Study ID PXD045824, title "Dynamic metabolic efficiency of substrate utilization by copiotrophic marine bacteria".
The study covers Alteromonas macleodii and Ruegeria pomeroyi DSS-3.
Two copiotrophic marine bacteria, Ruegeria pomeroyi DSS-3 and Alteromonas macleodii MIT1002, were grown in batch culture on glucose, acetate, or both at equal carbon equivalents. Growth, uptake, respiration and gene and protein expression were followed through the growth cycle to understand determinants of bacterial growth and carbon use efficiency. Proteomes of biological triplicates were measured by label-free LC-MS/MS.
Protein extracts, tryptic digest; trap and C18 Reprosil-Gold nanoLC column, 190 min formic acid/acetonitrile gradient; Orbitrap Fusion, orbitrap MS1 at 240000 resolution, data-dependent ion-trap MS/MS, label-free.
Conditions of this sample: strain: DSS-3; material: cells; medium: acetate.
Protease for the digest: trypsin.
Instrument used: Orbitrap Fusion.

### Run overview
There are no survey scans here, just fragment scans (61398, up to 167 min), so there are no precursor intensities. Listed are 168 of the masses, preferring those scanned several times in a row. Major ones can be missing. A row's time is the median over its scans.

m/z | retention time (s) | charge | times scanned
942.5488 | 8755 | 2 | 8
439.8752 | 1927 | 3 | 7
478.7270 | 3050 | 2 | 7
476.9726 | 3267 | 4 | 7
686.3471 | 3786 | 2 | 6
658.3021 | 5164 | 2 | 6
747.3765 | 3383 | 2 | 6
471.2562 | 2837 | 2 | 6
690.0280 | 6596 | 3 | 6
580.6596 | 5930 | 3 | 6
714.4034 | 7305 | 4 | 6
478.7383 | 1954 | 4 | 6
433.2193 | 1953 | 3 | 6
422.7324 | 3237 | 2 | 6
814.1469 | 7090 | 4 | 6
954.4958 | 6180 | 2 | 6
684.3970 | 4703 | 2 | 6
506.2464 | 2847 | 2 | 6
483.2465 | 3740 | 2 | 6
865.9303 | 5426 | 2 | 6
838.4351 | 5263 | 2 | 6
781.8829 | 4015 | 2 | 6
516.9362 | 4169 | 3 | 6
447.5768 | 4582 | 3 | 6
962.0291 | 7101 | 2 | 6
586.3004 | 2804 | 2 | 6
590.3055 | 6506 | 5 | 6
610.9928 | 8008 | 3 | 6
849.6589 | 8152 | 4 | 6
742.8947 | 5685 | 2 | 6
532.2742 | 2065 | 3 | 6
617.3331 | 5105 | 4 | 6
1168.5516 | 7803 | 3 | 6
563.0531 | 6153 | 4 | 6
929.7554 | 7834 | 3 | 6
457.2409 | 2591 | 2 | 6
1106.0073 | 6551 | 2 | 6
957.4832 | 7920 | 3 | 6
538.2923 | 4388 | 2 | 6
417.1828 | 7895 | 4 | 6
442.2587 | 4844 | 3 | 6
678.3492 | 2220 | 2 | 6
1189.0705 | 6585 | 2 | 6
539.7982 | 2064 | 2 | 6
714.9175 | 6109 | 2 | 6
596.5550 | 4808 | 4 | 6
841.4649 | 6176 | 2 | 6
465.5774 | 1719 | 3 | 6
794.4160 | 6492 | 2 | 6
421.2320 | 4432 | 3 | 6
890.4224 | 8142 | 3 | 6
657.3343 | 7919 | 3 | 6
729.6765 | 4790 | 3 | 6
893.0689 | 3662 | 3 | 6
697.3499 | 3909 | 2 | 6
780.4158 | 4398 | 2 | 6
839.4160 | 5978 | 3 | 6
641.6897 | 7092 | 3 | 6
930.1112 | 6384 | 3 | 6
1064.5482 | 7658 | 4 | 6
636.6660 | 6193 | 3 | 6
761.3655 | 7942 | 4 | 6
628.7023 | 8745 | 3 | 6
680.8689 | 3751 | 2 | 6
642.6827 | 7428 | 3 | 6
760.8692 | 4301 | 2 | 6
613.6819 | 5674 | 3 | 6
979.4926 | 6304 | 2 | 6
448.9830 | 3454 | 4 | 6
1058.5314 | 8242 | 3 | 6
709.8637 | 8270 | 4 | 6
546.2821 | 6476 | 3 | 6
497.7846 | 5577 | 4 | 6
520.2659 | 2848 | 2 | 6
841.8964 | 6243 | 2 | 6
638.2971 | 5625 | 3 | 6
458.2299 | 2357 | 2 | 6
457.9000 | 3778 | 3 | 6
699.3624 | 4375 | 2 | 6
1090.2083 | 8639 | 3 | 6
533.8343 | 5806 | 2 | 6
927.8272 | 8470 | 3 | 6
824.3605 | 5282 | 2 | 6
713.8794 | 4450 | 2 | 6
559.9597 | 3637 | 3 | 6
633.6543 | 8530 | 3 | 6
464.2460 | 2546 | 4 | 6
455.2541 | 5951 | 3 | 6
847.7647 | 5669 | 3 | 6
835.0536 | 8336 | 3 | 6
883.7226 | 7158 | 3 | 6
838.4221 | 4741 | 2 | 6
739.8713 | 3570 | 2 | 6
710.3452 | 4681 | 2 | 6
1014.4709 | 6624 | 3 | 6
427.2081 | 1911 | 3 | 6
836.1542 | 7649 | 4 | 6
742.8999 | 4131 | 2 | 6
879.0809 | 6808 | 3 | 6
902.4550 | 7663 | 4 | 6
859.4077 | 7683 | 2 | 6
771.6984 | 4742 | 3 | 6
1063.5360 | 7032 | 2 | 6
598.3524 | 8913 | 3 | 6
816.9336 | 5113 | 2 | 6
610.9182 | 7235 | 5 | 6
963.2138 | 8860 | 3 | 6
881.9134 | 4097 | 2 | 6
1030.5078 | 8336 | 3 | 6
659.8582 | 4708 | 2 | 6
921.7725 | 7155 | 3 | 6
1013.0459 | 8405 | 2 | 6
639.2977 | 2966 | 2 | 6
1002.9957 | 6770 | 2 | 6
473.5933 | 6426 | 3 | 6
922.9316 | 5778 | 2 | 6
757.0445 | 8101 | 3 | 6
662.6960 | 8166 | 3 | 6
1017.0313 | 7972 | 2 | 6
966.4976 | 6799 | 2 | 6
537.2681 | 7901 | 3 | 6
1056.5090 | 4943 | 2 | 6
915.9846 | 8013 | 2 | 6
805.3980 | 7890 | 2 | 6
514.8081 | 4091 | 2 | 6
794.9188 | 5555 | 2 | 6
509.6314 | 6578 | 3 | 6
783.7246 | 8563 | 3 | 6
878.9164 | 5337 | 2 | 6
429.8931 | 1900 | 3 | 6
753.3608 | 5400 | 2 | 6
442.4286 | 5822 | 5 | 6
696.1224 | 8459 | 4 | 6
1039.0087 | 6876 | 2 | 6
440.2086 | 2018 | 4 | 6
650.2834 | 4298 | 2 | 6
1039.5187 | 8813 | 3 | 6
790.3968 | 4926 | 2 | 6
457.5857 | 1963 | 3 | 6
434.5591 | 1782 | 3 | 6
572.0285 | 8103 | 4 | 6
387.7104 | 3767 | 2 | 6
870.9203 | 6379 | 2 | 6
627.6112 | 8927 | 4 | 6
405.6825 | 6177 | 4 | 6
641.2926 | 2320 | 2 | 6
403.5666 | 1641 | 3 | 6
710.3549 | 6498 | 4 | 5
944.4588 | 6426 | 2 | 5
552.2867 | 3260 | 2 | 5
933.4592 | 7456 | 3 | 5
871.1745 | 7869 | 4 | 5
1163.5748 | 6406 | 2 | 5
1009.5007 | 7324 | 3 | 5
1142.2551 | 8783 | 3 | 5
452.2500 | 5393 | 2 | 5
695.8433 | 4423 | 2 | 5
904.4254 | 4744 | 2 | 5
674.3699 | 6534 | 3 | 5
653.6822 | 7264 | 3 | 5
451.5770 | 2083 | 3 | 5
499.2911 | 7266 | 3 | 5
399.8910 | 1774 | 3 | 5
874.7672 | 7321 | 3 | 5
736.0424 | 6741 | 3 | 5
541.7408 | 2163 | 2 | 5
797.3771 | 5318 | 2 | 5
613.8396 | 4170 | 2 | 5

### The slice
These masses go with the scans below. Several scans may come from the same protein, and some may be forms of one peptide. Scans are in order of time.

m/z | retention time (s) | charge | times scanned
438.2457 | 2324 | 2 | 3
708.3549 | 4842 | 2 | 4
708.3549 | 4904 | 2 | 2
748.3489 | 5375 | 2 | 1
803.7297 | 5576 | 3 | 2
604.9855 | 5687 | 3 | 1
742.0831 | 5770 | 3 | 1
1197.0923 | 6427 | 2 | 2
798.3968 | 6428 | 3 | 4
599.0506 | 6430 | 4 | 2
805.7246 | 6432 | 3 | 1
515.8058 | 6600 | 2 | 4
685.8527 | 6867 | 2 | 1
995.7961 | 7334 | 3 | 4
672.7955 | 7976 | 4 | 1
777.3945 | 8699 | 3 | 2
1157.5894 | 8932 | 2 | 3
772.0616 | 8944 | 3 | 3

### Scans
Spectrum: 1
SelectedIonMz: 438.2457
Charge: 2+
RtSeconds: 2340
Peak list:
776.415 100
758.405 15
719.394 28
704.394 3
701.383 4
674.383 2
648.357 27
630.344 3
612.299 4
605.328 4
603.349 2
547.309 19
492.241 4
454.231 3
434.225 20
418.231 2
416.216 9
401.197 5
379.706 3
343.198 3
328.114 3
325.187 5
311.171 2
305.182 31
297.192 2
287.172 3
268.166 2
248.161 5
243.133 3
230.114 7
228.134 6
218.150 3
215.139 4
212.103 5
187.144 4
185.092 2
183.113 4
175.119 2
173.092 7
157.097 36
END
Hits: {"VGATLEGTK": "99%"}
Source protein: Twin-arginine translocation pathway signal sequence domain protein, putative (SPO2077, Q5LRP8)
Peak annotations: {"248.16": "y2", "305.18": "y3", "434.23": "y4", "547.31": "y5", "648.36": "y6", "719.39": "y7", "776.42": "y8", "157.10": "b2", "228.13": "b3", "287.17": "y3-H2O", "416.22": "y4-H2O", "630.34": "y6-H2O", "701.38": "y7-H2O", "758.41": "y8-H2O", "379.71": "y8-H2O++", "311.17": "b4-H2O", "173.09": "internal-AT", "187.14": "internal-TL-CO", "212.10": "internal-GAT-H2O", "215.14": "internal-TL", "230.11": "internal-GAT", "243.13": "internal-LE", "343.20": "internal-GATL"}

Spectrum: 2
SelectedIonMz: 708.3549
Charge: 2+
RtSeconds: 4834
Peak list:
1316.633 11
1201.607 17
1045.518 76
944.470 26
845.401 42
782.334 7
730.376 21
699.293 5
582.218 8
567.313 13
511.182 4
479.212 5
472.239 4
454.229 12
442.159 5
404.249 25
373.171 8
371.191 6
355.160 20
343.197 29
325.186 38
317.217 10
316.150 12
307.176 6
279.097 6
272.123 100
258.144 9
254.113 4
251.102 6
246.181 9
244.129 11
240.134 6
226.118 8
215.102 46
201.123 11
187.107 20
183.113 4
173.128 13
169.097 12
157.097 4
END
Hits: {"VDGVTVDYYSAVK": "99%"}
Source protein: Twin-arginine translocation pathway signal sequence domain protein, putative (SPO2077, Q5LRP8)
Peak annotations: {"246.18": "y2", "317.22": "y3", "404.25": "y4", "567.31": "y5", "730.38": "y6", "845.40": "y7", "944.47": "y8", "1045.52": "y9", "1201.61": "y11", "1316.63": "y12", "215.10": "b2", "272.12": "b3", "371.19": "b4", "472.24": "b5", "254.11": "b3-H2O", "454.23": "b5-H2O", "187.11": "a2", "244.13": "a3", "343.20": "a4", "157.10": "internal-GV", "173.13": "internal-VT-CO", "183.11": "internal-VT-H2O", "201.12": "internal-VT", "240.13": "internal-GVT-H2O", "251.10": "internal-YS", "258.14": "internal-GVT", "279.10": "internal-DY", "316.15": "internal-TVD", "373.17": "internal-DGVT", "442.16": "internal-DYY", "479.21": "internal-TVDY"}

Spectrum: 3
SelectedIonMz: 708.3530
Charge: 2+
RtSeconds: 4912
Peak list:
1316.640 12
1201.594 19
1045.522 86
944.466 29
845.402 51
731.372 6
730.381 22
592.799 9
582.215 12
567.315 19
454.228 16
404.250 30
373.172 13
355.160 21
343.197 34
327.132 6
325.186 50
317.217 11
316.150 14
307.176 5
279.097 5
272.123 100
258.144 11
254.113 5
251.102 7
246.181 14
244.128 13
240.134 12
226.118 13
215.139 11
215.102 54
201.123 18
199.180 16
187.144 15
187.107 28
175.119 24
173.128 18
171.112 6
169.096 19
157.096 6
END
The same precursor as scan 2. The peaks in common include scan 2's y4, y5, y6, y7, y8, y9, y11 and y12.
Hits: {"VDGVTVDYYSAVK": "99%"}
Source protein: Twin-arginine translocation pathway signal sequence domain protein, putative (SPO2077, Q5LRP8)
Peak annotations: {"246.18": "y2", "317.22": "y3", "404.25": "y4", "567.32": "y5", "730.38": "y6", "845.40": "y7", "944.47": "y8", "1045.52": "y9", "1201.59": "y11", "1316.64": "y12", "215.10": "b2", "272.12": "b3", "592.80": "y11-NH3++", "254.11": "b3-H2O", "454.23": "b5-H2O", "187.11": "a2", "244.13": "a3", "157.10": "internal-GV", "171.11": "internal-AV", "173.13": "internal-VT-CO", "201.12": "internal-VT", "240.13": "internal-GVT-H2O", "251.10": "internal-YS", "258.14": "internal-GVT", "279.10": "internal-DY", "316.15": "internal-TVD", "327.13": "internal-YY", "373.17": "internal-DGVT"}

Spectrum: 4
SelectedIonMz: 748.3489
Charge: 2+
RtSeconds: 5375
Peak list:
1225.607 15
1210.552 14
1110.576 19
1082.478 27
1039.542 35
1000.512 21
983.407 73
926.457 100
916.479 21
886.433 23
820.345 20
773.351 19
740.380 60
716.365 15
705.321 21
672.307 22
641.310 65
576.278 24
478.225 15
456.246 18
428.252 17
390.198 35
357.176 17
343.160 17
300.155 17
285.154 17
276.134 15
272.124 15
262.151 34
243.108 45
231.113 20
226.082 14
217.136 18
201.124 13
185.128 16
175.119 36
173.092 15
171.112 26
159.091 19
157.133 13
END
Hits: {"GLNQVYDEWGGEK at M+1": "99%"}
Source protein: Glycosyl transferase, group 2 family protein (SPO0036, Q5LWI4)
Peak annotations: {"390.20": "y4", "576.28": "y5", "705.32": "y6", "820.35": "y7", "983.41": "y8", "1082.48": "y9", "171.11": "b2", "285.15": "b3", "773.35": "b7-NH3", "159.09": "imm(W)"}

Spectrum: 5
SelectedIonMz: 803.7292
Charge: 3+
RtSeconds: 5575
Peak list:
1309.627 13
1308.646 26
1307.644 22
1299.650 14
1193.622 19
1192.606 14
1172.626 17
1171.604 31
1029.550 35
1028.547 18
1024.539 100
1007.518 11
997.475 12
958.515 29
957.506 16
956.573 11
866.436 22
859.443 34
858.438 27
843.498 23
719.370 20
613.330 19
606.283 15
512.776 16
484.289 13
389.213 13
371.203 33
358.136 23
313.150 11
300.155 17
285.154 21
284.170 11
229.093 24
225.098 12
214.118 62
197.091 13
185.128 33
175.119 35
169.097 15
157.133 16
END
Hits: {"VNATLTEM[Oxidation]YAQFPNTVEISHK": "90%"}
Source protein: Twin-arginine translocation pathway signal sequence domain protein, putative (SPO2077, Q5LRP8)
Peak annotations: {"284.17": "y2", "371.20": "y3", "484.29": "y4", "613.33": "y5", "1024.54": "y9", "512.78": "y9++", "1171.60": "y10", "1299.65": "y11", "214.12": "b2", "285.15": "b3", "1007.52": "y9-NH3", "197.09": "b2-NH3", "313.15": "internal-PNT"}
Likely interfering peptide: LAIDYAVNNAGIVDR [z=2] - y1 175.12, b2 185.13, y3 389.21, y8 858.44, y9 957.51, y10 1028.55

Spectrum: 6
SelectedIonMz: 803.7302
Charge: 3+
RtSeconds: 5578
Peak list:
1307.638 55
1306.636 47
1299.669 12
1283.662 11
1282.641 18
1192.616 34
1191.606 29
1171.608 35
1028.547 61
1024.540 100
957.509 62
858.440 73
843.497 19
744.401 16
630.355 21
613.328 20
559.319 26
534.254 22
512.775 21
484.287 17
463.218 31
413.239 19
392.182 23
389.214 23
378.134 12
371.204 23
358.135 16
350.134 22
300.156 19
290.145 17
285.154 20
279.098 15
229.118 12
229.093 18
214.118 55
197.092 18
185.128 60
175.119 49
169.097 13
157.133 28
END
The same precursor as scan 5 and at about the same time. Shared peaks include that scan's b3, y3, y4, y5, y9, y9++, y10 and y11.
Hits: {"VNATLTEM[Oxidation]YAQFPNTVEISHK": "90%"}
Source protein: Twin-arginine translocation pathway signal sequence domain protein, putative (SPO2077, Q5LRP8)
Peak annotations: {"371.20": "y3", "484.29": "y4", "613.33": "y5", "1024.54": "y9", "512.78": "y9++", "1171.61": "y10", "1299.67": "y11", "214.12": "b2", "285.15": "b3", "1282.64": "y11-NH3", "197.09": "b2-NH3", "378.13": "internal-TEM[Oxidation]"}
Likely interfering peptide: LAIDYAVNNAGIVDR [z=2] - y1 175.12, b2 185.13, y2 290.15, y3 389.21, b4 413.24, y5 559.32, y6 630.36, y7 744.40, y8 858.44, y9 957.51, y10 1028.55, y11 1191.61, y12 1306.64

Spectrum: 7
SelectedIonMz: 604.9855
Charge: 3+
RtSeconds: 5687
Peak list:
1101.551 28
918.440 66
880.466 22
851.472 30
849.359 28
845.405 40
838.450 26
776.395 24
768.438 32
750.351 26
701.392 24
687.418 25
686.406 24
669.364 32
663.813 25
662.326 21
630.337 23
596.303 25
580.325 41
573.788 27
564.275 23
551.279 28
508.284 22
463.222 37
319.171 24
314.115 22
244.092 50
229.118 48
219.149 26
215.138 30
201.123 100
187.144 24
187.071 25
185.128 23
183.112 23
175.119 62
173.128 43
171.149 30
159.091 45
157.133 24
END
Relative to scan 2, this peptide measures about 397.24 Da heavier. Recurring here: that scan's y7. Shifted by that mass: that scan's b3 to 669.36 (b7 here), b4 to 768.44 (b8 here).
Hits: {"GALRVDGVTVDYYSAVK": "60%", "other": "40%"}
Source protein: Twin-arginine translocation pathway signal sequence domain protein, putative (SPO2077, Q5LRP8), if the peptide is right
Peak annotations: {"845.41": "y7", "669.36": "b7", "768.44": "b8", "564.28": "y10-NH3++", "851.47": "b9-H2O"}

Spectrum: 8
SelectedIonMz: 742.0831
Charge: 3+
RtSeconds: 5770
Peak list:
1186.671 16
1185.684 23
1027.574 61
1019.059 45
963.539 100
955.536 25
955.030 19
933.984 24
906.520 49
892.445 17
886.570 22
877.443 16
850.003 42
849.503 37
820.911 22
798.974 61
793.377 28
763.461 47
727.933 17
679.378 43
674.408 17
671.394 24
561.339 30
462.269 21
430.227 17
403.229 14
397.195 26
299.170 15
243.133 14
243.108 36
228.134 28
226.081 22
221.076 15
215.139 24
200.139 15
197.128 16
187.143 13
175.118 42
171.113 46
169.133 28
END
Hits: {"AVQNNTAAIRPSDVLLVSTVR": "99%"}
Source protein: Glycosyl transferase, group 2 family protein (SPO0036, Q5LWI4)
Peak annotations: {"175.12": "y1", "462.27": "y4", "561.34": "y5", "886.57": "y8", "1185.68": "y11", "671.39": "y12++", "727.93": "y13++", "763.46": "y14++", "798.97": "y15++", "849.50": "y16++", "906.52": "y17++", "963.54": "y18++", "1027.57": "y19++", "171.11": "b2", "299.17": "b3", "955.03": "y18-NH3++", "1019.06": "y19-NH3++", "200.14": "internal-VQ-CO", "228.13": "internal-VQ", "243.11": "internal-QN", "850.00": "y16++ iso1", "955.54": "y18-NH3++ iso1"}

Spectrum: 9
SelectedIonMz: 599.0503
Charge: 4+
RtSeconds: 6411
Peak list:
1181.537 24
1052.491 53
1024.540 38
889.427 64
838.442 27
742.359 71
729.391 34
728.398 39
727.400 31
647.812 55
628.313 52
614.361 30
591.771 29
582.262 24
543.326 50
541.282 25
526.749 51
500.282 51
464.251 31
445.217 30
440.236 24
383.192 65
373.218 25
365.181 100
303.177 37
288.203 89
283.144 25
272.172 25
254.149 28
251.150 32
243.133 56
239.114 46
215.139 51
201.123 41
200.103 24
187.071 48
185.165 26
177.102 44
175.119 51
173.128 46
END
Hits: {"VNATLTEMYAQFPNTVEISHK": "60%", "other": "40%"}
Source protein: Twin-arginine translocation pathway signal sequence domain protein, putative (SPO2077, Q5LRP8), if the peptide is right
Peak annotations: {"464.25": "y8++", "1024.54": "y9", "729.39": "b7", "177.10": "y3-H2O++"}
Likely interfering peptide: EGLTVLEYFNSTHGAR [z=3] - y1 175.12, b2 187.07, y3 303.18, y4 440.24, y5 541.28, y6 628.31, y7 742.36, y8 889.43, y9 1052.49, y10 1181.54

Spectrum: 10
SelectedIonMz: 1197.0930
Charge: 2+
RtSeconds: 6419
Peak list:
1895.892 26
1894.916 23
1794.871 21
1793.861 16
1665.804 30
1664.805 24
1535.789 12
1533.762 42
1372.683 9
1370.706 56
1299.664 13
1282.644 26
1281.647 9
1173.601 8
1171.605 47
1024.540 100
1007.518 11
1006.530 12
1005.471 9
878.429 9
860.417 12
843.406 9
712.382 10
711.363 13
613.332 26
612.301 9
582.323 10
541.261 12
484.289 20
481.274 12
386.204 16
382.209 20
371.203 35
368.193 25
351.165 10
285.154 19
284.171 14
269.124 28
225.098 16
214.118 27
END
Compared with scan 5, the neutral mass is about 15.99 Da lighter. Shared peaks include that scan's b3, y2, y3, y4, y5, y9, y10 and y11.
Hits: {"VNATLTEMYAQFPNTVEISHK": "99%"}
Source protein: Twin-arginine translocation pathway signal sequence domain protein, putative (SPO2077, Q5LRP8)
Peak annotations: {"284.17": "y2", "371.20": "y3", "484.29": "y4", "613.33": "y5", "1024.54": "y9", "1171.61": "y10", "1299.66": "y11", "1370.71": "y12", "1533.76": "y13", "1664.81": "y14", "1793.86": "y15", "1894.92": "y16", "214.12": "b2", "285.15": "b3", "386.20": "b4", "860.42": "b8", "1006.53": "y9-H2O", "1007.52": "y9-NH3", "1281.65": "y11-H2O", "1282.64": "y11-NH3", "368.19": "b4-H2O", "481.27": "b5-H2O", "582.32": "b6-H2O", "711.36": "b7-H2O", "1005.47": "b9-H2O", "225.10": "internal-SH", "541.26": "internal-PNTVE", "1665.80": "y14 iso1", "1794.87": "y15 iso1"}

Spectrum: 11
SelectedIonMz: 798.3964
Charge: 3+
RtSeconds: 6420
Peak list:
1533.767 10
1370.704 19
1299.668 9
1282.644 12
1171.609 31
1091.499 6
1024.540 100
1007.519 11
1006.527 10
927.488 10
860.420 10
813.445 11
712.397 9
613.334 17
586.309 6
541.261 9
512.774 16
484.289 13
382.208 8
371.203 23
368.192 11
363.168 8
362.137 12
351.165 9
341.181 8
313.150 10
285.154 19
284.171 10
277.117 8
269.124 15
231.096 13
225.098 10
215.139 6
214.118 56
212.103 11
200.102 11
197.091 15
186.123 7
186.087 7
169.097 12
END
Same neutral mass as scan 10, in a different charge state and at about the same time. Recurring here: scan 10's y3, y4, y5, y9, y10, y11, y12 and y13.
Hits: {"VNATLTEMYAQFPNTVEISHK": "99%"}
Source protein: Twin-arginine translocation pathway signal sequence domain protein, putative (SPO2077, Q5LRP8)
Peak annotations: {"284.17": "y2", "371.20": "y3", "484.29": "y4", "613.33": "y5", "712.40": "y6", "813.45": "y7", "927.49": "y8", "1024.54": "y9", "512.77": "y9++", "1171.61": "y10", "586.31": "y10++", "1299.67": "y11", "1370.70": "y12", "1533.77": "y13", "214.12": "b2", "285.15": "b3", "860.42": "b8", "1006.53": "y9-H2O", "1007.52": "y9-NH3", "1282.64": "y11-NH3", "197.09": "b2-NH3", "368.19": "b4-H2O", "186.12": "a2", "186.09": "internal-NA", "200.10": "internal-AQ", "212.10": "internal-PN", "215.14": "internal-TL", "225.10": "internal-SH", "231.10": "internal-TE", "313.15": "internal-PNT", "362.14": "internal-TEM", "363.17": "internal-YAQ", "541.26": "internal-PNTVE"}

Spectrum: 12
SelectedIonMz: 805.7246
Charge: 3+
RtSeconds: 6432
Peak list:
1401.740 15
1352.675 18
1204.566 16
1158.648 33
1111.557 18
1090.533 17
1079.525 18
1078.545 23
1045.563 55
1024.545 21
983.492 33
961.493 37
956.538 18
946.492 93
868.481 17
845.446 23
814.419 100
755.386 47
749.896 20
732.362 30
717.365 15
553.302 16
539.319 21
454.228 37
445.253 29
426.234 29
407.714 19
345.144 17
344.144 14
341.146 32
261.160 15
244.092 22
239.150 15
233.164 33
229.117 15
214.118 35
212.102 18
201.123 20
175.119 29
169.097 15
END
Hits: {"VNATLTEMYAQFPNTVEISHK, carrying a sodium ion in place of a proton (+21.982 Da) at an undetermined site": "30%", "VERC[Carbamidomethyl]DPDEGGVTVRLNDGGTLR": "25%", "other": "45%"}
The evidence is split between these peptides.
Source protein: Twin-arginine translocation pathway signal sequence domain protein, putative (SPO2077, Q5LRP8), if the peptide is right
Peak annotations (first sequence): {"1024.55": "y9", "214.12": "b2", "1352.68": "y12-H2O"}

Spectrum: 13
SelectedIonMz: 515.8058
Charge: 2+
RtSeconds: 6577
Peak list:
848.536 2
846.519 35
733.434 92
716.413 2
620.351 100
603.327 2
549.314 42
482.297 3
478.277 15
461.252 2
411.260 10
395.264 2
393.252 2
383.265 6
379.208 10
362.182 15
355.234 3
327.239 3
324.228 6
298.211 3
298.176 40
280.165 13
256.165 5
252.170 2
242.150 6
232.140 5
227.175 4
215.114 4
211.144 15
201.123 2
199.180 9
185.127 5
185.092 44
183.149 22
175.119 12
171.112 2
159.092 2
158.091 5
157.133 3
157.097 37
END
Hits: {"SPILAAVFGR": "99%"}
Source protein: Twin-arginine translocation pathway signal sequence domain protein, putative (SPO2077, Q5LRP8)
Peak annotations: {"175.12": "y1", "232.14": "y2", "379.21": "y3", "478.28": "y4", "549.31": "y5", "620.35": "y6", "733.43": "y7", "846.52": "y8", "185.09": "b2", "298.18": "b3", "411.26": "b4", "482.30": "b5", "158.09": "y1-NH3", "215.11": "y2-NH3", "362.18": "y3-NH3", "461.25": "y4-NH3", "603.33": "y6-NH3", "716.41": "y7-NH3", "280.17": "b3-H2O", "393.25": "b4-H2O", "157.10": "a2", "383.27": "a4", "157.13": "internal-LA-CO", "171.11": "internal-AV", "183.15": "internal-PI-CO", "185.13": "internal-LA", "199.18": "internal-IL-CO", "211.14": "internal-PI", "227.18": "internal-IL", "242.15": "internal-AAV", "256.17": "internal-LAA", "298.21": "internal-ILA", "324.23": "internal-PIL", "355.23": "internal-LAAV", "395.26": "internal-PILA"}

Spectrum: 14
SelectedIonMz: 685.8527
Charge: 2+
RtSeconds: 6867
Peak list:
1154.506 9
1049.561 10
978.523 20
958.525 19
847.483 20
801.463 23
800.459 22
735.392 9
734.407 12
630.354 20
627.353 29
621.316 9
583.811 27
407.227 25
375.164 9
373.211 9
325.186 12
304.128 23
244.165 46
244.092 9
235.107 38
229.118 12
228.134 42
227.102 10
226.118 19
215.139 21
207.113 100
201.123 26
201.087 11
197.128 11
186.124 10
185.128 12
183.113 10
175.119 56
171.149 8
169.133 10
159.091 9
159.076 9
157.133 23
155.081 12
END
Hits: {"SFSAMLIDVYPK": "99%"}
Source protein: Glycosyl transferase, group 2 family protein (SPO0036, Q5LWI4)
Peak annotations: {"244.17": "y2", "407.23": "y3", "621.32": "y5", "734.41": "y6", "847.48": "y7", "978.52": "y8", "1049.56": "y9", "235.11": "b2", "304.13": "b3-H2O", "375.16": "b4-H2O", "207.11": "a2"}

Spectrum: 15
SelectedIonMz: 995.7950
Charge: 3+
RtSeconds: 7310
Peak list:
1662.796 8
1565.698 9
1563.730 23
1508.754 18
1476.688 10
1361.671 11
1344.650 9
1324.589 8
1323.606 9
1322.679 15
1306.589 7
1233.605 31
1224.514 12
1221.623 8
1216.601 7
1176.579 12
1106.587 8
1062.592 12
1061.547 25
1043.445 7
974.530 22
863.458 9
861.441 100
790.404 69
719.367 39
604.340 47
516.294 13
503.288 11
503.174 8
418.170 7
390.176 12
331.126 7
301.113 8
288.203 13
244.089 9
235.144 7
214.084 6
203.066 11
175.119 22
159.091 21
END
Hits: {"SSGWSAGADLEYVVSDQGDSLAADTNTLR": "99%"}
Source protein: Twin-arginine translocation pathway signal sequence domain protein, putative (SPO2077, Q5LRP8)
Peak annotations: {"175.12": "y1", "288.20": "y2", "503.29": "y4", "604.34": "y5", "719.37": "y6", "790.40": "y7", "861.44": "y8", "974.53": "y9", "1061.55": "y10", "1176.58": "y11", "1233.61": "y12", "1361.67": "y13", "1476.69": "y14", "1563.73": "y15", "1662.80": "y16", "418.17": "b4", "1224.51": "b12", "1344.65": "y13-NH3", "214.08": "b3-H2O", "1043.45": "b11-H2O", "390.18": "a4", "203.07": "internal-SD", "301.11": "internal-DQG", "331.13": "internal-SDQ", "159.09": "imm(W)"}

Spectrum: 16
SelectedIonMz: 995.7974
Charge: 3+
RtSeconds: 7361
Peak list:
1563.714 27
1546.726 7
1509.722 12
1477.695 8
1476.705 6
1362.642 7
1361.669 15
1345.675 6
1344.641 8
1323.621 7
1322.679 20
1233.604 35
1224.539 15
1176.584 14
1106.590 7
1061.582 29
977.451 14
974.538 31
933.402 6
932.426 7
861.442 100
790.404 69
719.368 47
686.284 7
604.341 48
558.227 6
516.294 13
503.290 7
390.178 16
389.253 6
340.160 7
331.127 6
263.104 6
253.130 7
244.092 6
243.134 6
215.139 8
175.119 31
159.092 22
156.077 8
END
Same precursor as scan 15. The peaks in common include that scan's y7, y8, y9, y11, y12, y13, y14 and y15.
Hits: {"SSGWSAGADLEYVVSDQGDSLAADTNTLR": "99%"}
Source protein: Twin-arginine translocation pathway signal sequence domain protein, putative (SPO2077, Q5LRP8)
Peak annotations: {"175.12": "y1", "389.25": "y3", "503.29": "y4", "604.34": "y5", "719.37": "y6", "790.40": "y7", "861.44": "y8", "974.54": "y9", "1176.58": "y11", "1233.60": "y12", "1361.67": "y13", "1476.71": "y14", "1563.71": "y15", "932.43": "b10", "1224.54": "b12", "1344.64": "y13-NH3", "1546.73": "y15-NH3", "558.23": "b6-H2O", "686.28": "b8-H2O", "215.14": "internal-TL", "243.13": "internal-LE", "244.09": "internal-DQ", "331.13": "internal-SDQ", "159.09": "imm(W)"}

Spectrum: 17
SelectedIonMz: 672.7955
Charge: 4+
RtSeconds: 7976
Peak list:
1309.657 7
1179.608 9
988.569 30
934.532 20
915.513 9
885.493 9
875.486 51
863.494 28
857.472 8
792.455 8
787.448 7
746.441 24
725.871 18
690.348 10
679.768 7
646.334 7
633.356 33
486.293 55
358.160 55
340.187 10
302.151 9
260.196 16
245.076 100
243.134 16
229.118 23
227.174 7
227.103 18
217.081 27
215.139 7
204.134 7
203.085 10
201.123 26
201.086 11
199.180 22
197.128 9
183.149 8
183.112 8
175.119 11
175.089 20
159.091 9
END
Hits: unknown

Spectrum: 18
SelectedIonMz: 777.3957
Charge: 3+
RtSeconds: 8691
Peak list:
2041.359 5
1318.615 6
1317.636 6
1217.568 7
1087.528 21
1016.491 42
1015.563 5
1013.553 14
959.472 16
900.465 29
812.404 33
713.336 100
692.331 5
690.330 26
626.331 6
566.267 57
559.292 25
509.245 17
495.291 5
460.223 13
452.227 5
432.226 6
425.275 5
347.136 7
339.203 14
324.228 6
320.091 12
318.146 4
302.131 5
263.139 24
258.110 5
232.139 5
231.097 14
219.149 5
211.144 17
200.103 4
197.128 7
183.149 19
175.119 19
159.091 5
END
Hits: {"AAGM[Oxidation]LVMPLLTEAGFVFGGGYGR": "90%", "SAGMLVMPLLTEAGFVFGGGYGR": "10%"}
The evidence is split between these peptides.
Source protein: Twin-arginine translocation pathway signal sequence domain protein, putative (SPO2077, Q5LRP8)
Peak annotations (first sequence): {"175.12": "y1", "232.14": "y2", "452.23": "y4", "509.25": "y5", "566.27": "y6", "713.34": "y7", "812.40": "y8", "959.47": "y9", "1016.49": "y10", "1087.53": "y11", "1317.64": "y13", "200.10": "b3", "347.14": "b4", "460.22": "b5", "559.29": "b6", "690.33": "b7", "900.47": "b9", "1013.55": "b10", "495.29": "b6-CH4SO", "626.33": "b7-CH4SO", "432.23": "a5", "183.15": "internal-PL-CO", "211.14": "internal-PL", "231.10": "internal-TE", "258.11": "internal-EAG", "318.15": "internal-GM[Oxidation]L", "324.23": "internal-PLL", "425.28": "internal-PLLT"}

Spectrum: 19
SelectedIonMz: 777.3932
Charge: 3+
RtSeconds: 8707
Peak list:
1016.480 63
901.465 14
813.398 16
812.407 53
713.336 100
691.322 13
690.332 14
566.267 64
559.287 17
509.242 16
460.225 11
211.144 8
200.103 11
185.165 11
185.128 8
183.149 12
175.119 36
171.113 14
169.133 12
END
The same precursor as scan 18 and at about the same time. Recurring here: that scan's b6, b7, y1, y5, y6, y7, y8 and y10.
Hits: {"AAGM[Oxidation]LVMPLLTEAGFVFGGGYGR": "65%", "SAGMLVMPLLTEAGFVFGGGYGR": "20%"}
The evidence is split between these peptides.
Source protein: Twin-arginine translocation pathway signal sequence domain protein, putative (SPO2077, Q5LRP8), if the peptide is right
Peak annotations (first sequence): {"175.12": "y1", "509.24": "y5", "566.27": "y6", "713.34": "y7", "812.41": "y8", "1016.48": "y10", "200.10": "b3", "460.23": "b5", "559.29": "b6", "690.33": "b7", "183.15": "internal-PL-CO", "211.14": "internal-PL"}

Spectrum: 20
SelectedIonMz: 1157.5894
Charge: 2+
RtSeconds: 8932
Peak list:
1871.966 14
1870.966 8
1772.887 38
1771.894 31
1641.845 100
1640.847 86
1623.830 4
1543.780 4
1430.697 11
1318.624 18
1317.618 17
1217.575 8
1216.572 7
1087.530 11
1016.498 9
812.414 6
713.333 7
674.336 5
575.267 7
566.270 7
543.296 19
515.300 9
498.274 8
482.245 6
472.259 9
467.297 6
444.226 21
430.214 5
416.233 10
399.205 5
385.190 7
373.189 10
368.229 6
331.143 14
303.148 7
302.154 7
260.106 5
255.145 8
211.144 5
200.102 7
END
Compared with scan 18, this peptide measures about 16.00 Da lighter. The peaks in common include scan 18's b3, y6, y7, y8, y10, y11 and y13. Moved by the same mass: scan 18's b4 to 331.14, b5 to 444.23, b6 to 543.30, b7 to 674.34.
Hits: {"AAGMLVMPLLTEAGFVFGGGYGR": "99%"}
Source protein: Twin-arginine translocation pathway signal sequence domain protein, putative (SPO2077, Q5LRP8)
Peak annotations: {"566.27": "y6", "713.33": "y7", "812.41": "y8", "1016.50": "y10", "1087.53": "y11", "1216.57": "y12", "1317.62": "y13", "1430.70": "y14", "1543.78": "y15", "1640.85": "y16", "1771.89": "y17", "1870.97": "y18", "200.10": "b3", "331.14": "b4", "444.23": "b5", "543.30": "b6", "674.34": "b7", "1623.83": "y16-NH3", "303.15": "a4", "416.23": "a5", "515.30": "a6", "211.14": "internal-PL", "260.11": "internal-AGM", "302.15": "internal-GML", "373.19": "internal-AGML", "1217.58": "y12 iso1", "1318.62": "y13 iso1", "1641.85": "y16 iso1", "1772.89": "y17 iso1", "1871.97": "y18 iso1"}

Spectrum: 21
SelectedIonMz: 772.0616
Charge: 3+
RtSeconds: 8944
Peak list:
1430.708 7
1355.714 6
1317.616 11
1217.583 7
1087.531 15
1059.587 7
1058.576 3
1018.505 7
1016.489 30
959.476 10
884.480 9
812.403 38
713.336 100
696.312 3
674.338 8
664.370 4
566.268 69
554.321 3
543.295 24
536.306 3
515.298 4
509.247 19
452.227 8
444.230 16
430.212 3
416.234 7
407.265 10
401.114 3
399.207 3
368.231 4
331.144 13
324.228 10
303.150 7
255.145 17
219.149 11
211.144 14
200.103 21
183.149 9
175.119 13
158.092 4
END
The same neutral mass as scan 20, in a different charge state and at about the same time. The peaks in common include scan 20's b7, y6, y7, y8, y10, y11, y13 and y14.
Hits: {"AAGMLVMPLLTEAGFVFGGGYGR": "99%"}
Source protein: Twin-arginine translocation pathway signal sequence domain protein, putative (SPO2077, Q5LRP8)
Peak annotations: {"175.12": "y1", "452.23": "y4", "509.25": "y5", "566.27": "y6", "713.34": "y7", "812.40": "y8", "959.48": "y9", "1016.49": "y10", "1087.53": "y11", "1317.62": "y13", "1430.71": "y14", "200.10": "b3", "331.14": "b4", "444.23": "b5", "543.30": "b6", "674.34": "b7", "884.48": "b9", "1355.71": "b14", "158.09": "y1-NH3", "696.31": "y7-NH3", "303.15": "a4", "416.23": "a5", "515.30": "a6", "183.15": "internal-PL-CO", "211.14": "internal-PL", "324.23": "internal-PLL", "554.32": "internal-PLLTE"}

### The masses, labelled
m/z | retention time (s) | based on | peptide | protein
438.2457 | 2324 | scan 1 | VGATLEGTK | Twin-arginine translocation pathway signal sequence domain protein, putative (Q5LRP8)
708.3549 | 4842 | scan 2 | VDGVTVDYYSAVK | Twin-arginine translocation pathway signal sequence domain protein, putative (Q5LRP8)
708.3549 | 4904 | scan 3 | VDGVTVDYYSAVK | Twin-arginine translocation pathway signal sequence domain protein, putative (Q5LRP8)
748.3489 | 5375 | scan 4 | GLNQVYDEWGGEK at M+1 | Glycosyl transferase, group 2 family protein (Q5LWI4)
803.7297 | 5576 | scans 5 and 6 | VNATLTEM[Oxidation]YAQFPNTVEISHK | Twin-arginine translocation pathway signal sequence domain protein, putative (Q5LRP8)
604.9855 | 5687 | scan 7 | GALRVDGVTVDYYSAVK (uncertain) | Twin-arginine translocation pathway signal sequence domain protein, putative (Q5LRP8), if the peptide is right
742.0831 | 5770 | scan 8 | AVQNNTAAIRPSDVLLVSTVR | Glycosyl transferase, group 2 family protein (Q5LWI4)
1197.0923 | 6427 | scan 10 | VNATLTEMYAQFPNTVEISHK | Twin-arginine translocation pathway signal sequence domain protein, putative (Q5LRP8)
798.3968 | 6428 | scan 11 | VNATLTEMYAQFPNTVEISHK | Twin-arginine translocation pathway signal sequence domain protein, putative (Q5LRP8)
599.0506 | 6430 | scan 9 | VNATLTEMYAQFPNTVEISHK (uncertain) | Twin-arginine translocation pathway signal sequence domain protein, putative (Q5LRP8), if the peptide is right
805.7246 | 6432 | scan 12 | VNATLTEMYAQFPNTVEISHK + a sodium ion in place of a proton (+21.982 Da) (site open) (only a guess) | Twin-arginine translocation pathway signal sequence domain protein, putative (Q5LRP8), if the peptide is right
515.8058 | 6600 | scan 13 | SPILAAVFGR | Twin-arginine translocation pathway signal sequence domain protein, putative (Q5LRP8)
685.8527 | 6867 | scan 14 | SFSAMLIDVYPK | Glycosyl transferase, group 2 family protein (Q5LWI4)
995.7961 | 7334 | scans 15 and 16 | SSGWSAGADLEYVVSDQGDSLAADTNTLR | Twin-arginine translocation pathway signal sequence domain protein, putative (Q5LRP8)
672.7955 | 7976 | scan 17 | unlabelled | -
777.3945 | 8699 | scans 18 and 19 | AAGM[Oxidation]LVMPLLTEAGFVFGGGYGR | Twin-arginine translocation pathway signal sequence domain protein, putative (Q5LRP8)
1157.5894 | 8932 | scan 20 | AAGMLVMPLLTEAGFVFGGGYGR | Twin-arginine translocation pathway signal sequence domain protein, putative (Q5LRP8)
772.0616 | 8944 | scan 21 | AAGMLVMPLLTEAGFVFGGGYGR | Twin-arginine translocation pathway signal sequence domain protein, putative (Q5LRP8)

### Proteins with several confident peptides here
- Scans 1, 2, 3, 5, 6, 10, 11, 13, 15, 16, 18, 20 and 21: 6 peptides of Twin-arginine translocation pathway signal sequence domain protein, putative (SPO2077, Q5LRP8). These scans cover residues 43-86, 91-103, 133-171 and 176-184 of its 190 residues. Scans 7, 9, 12 and 19 may belong here too.
- Scans 4, 8 and 14: 3 peptides of Glycosyl transferase, group 2 family protein (SPO0036, Q5LWI4). These scans cover residues 33-53, 160-171 and 255-267 of its 340 residues.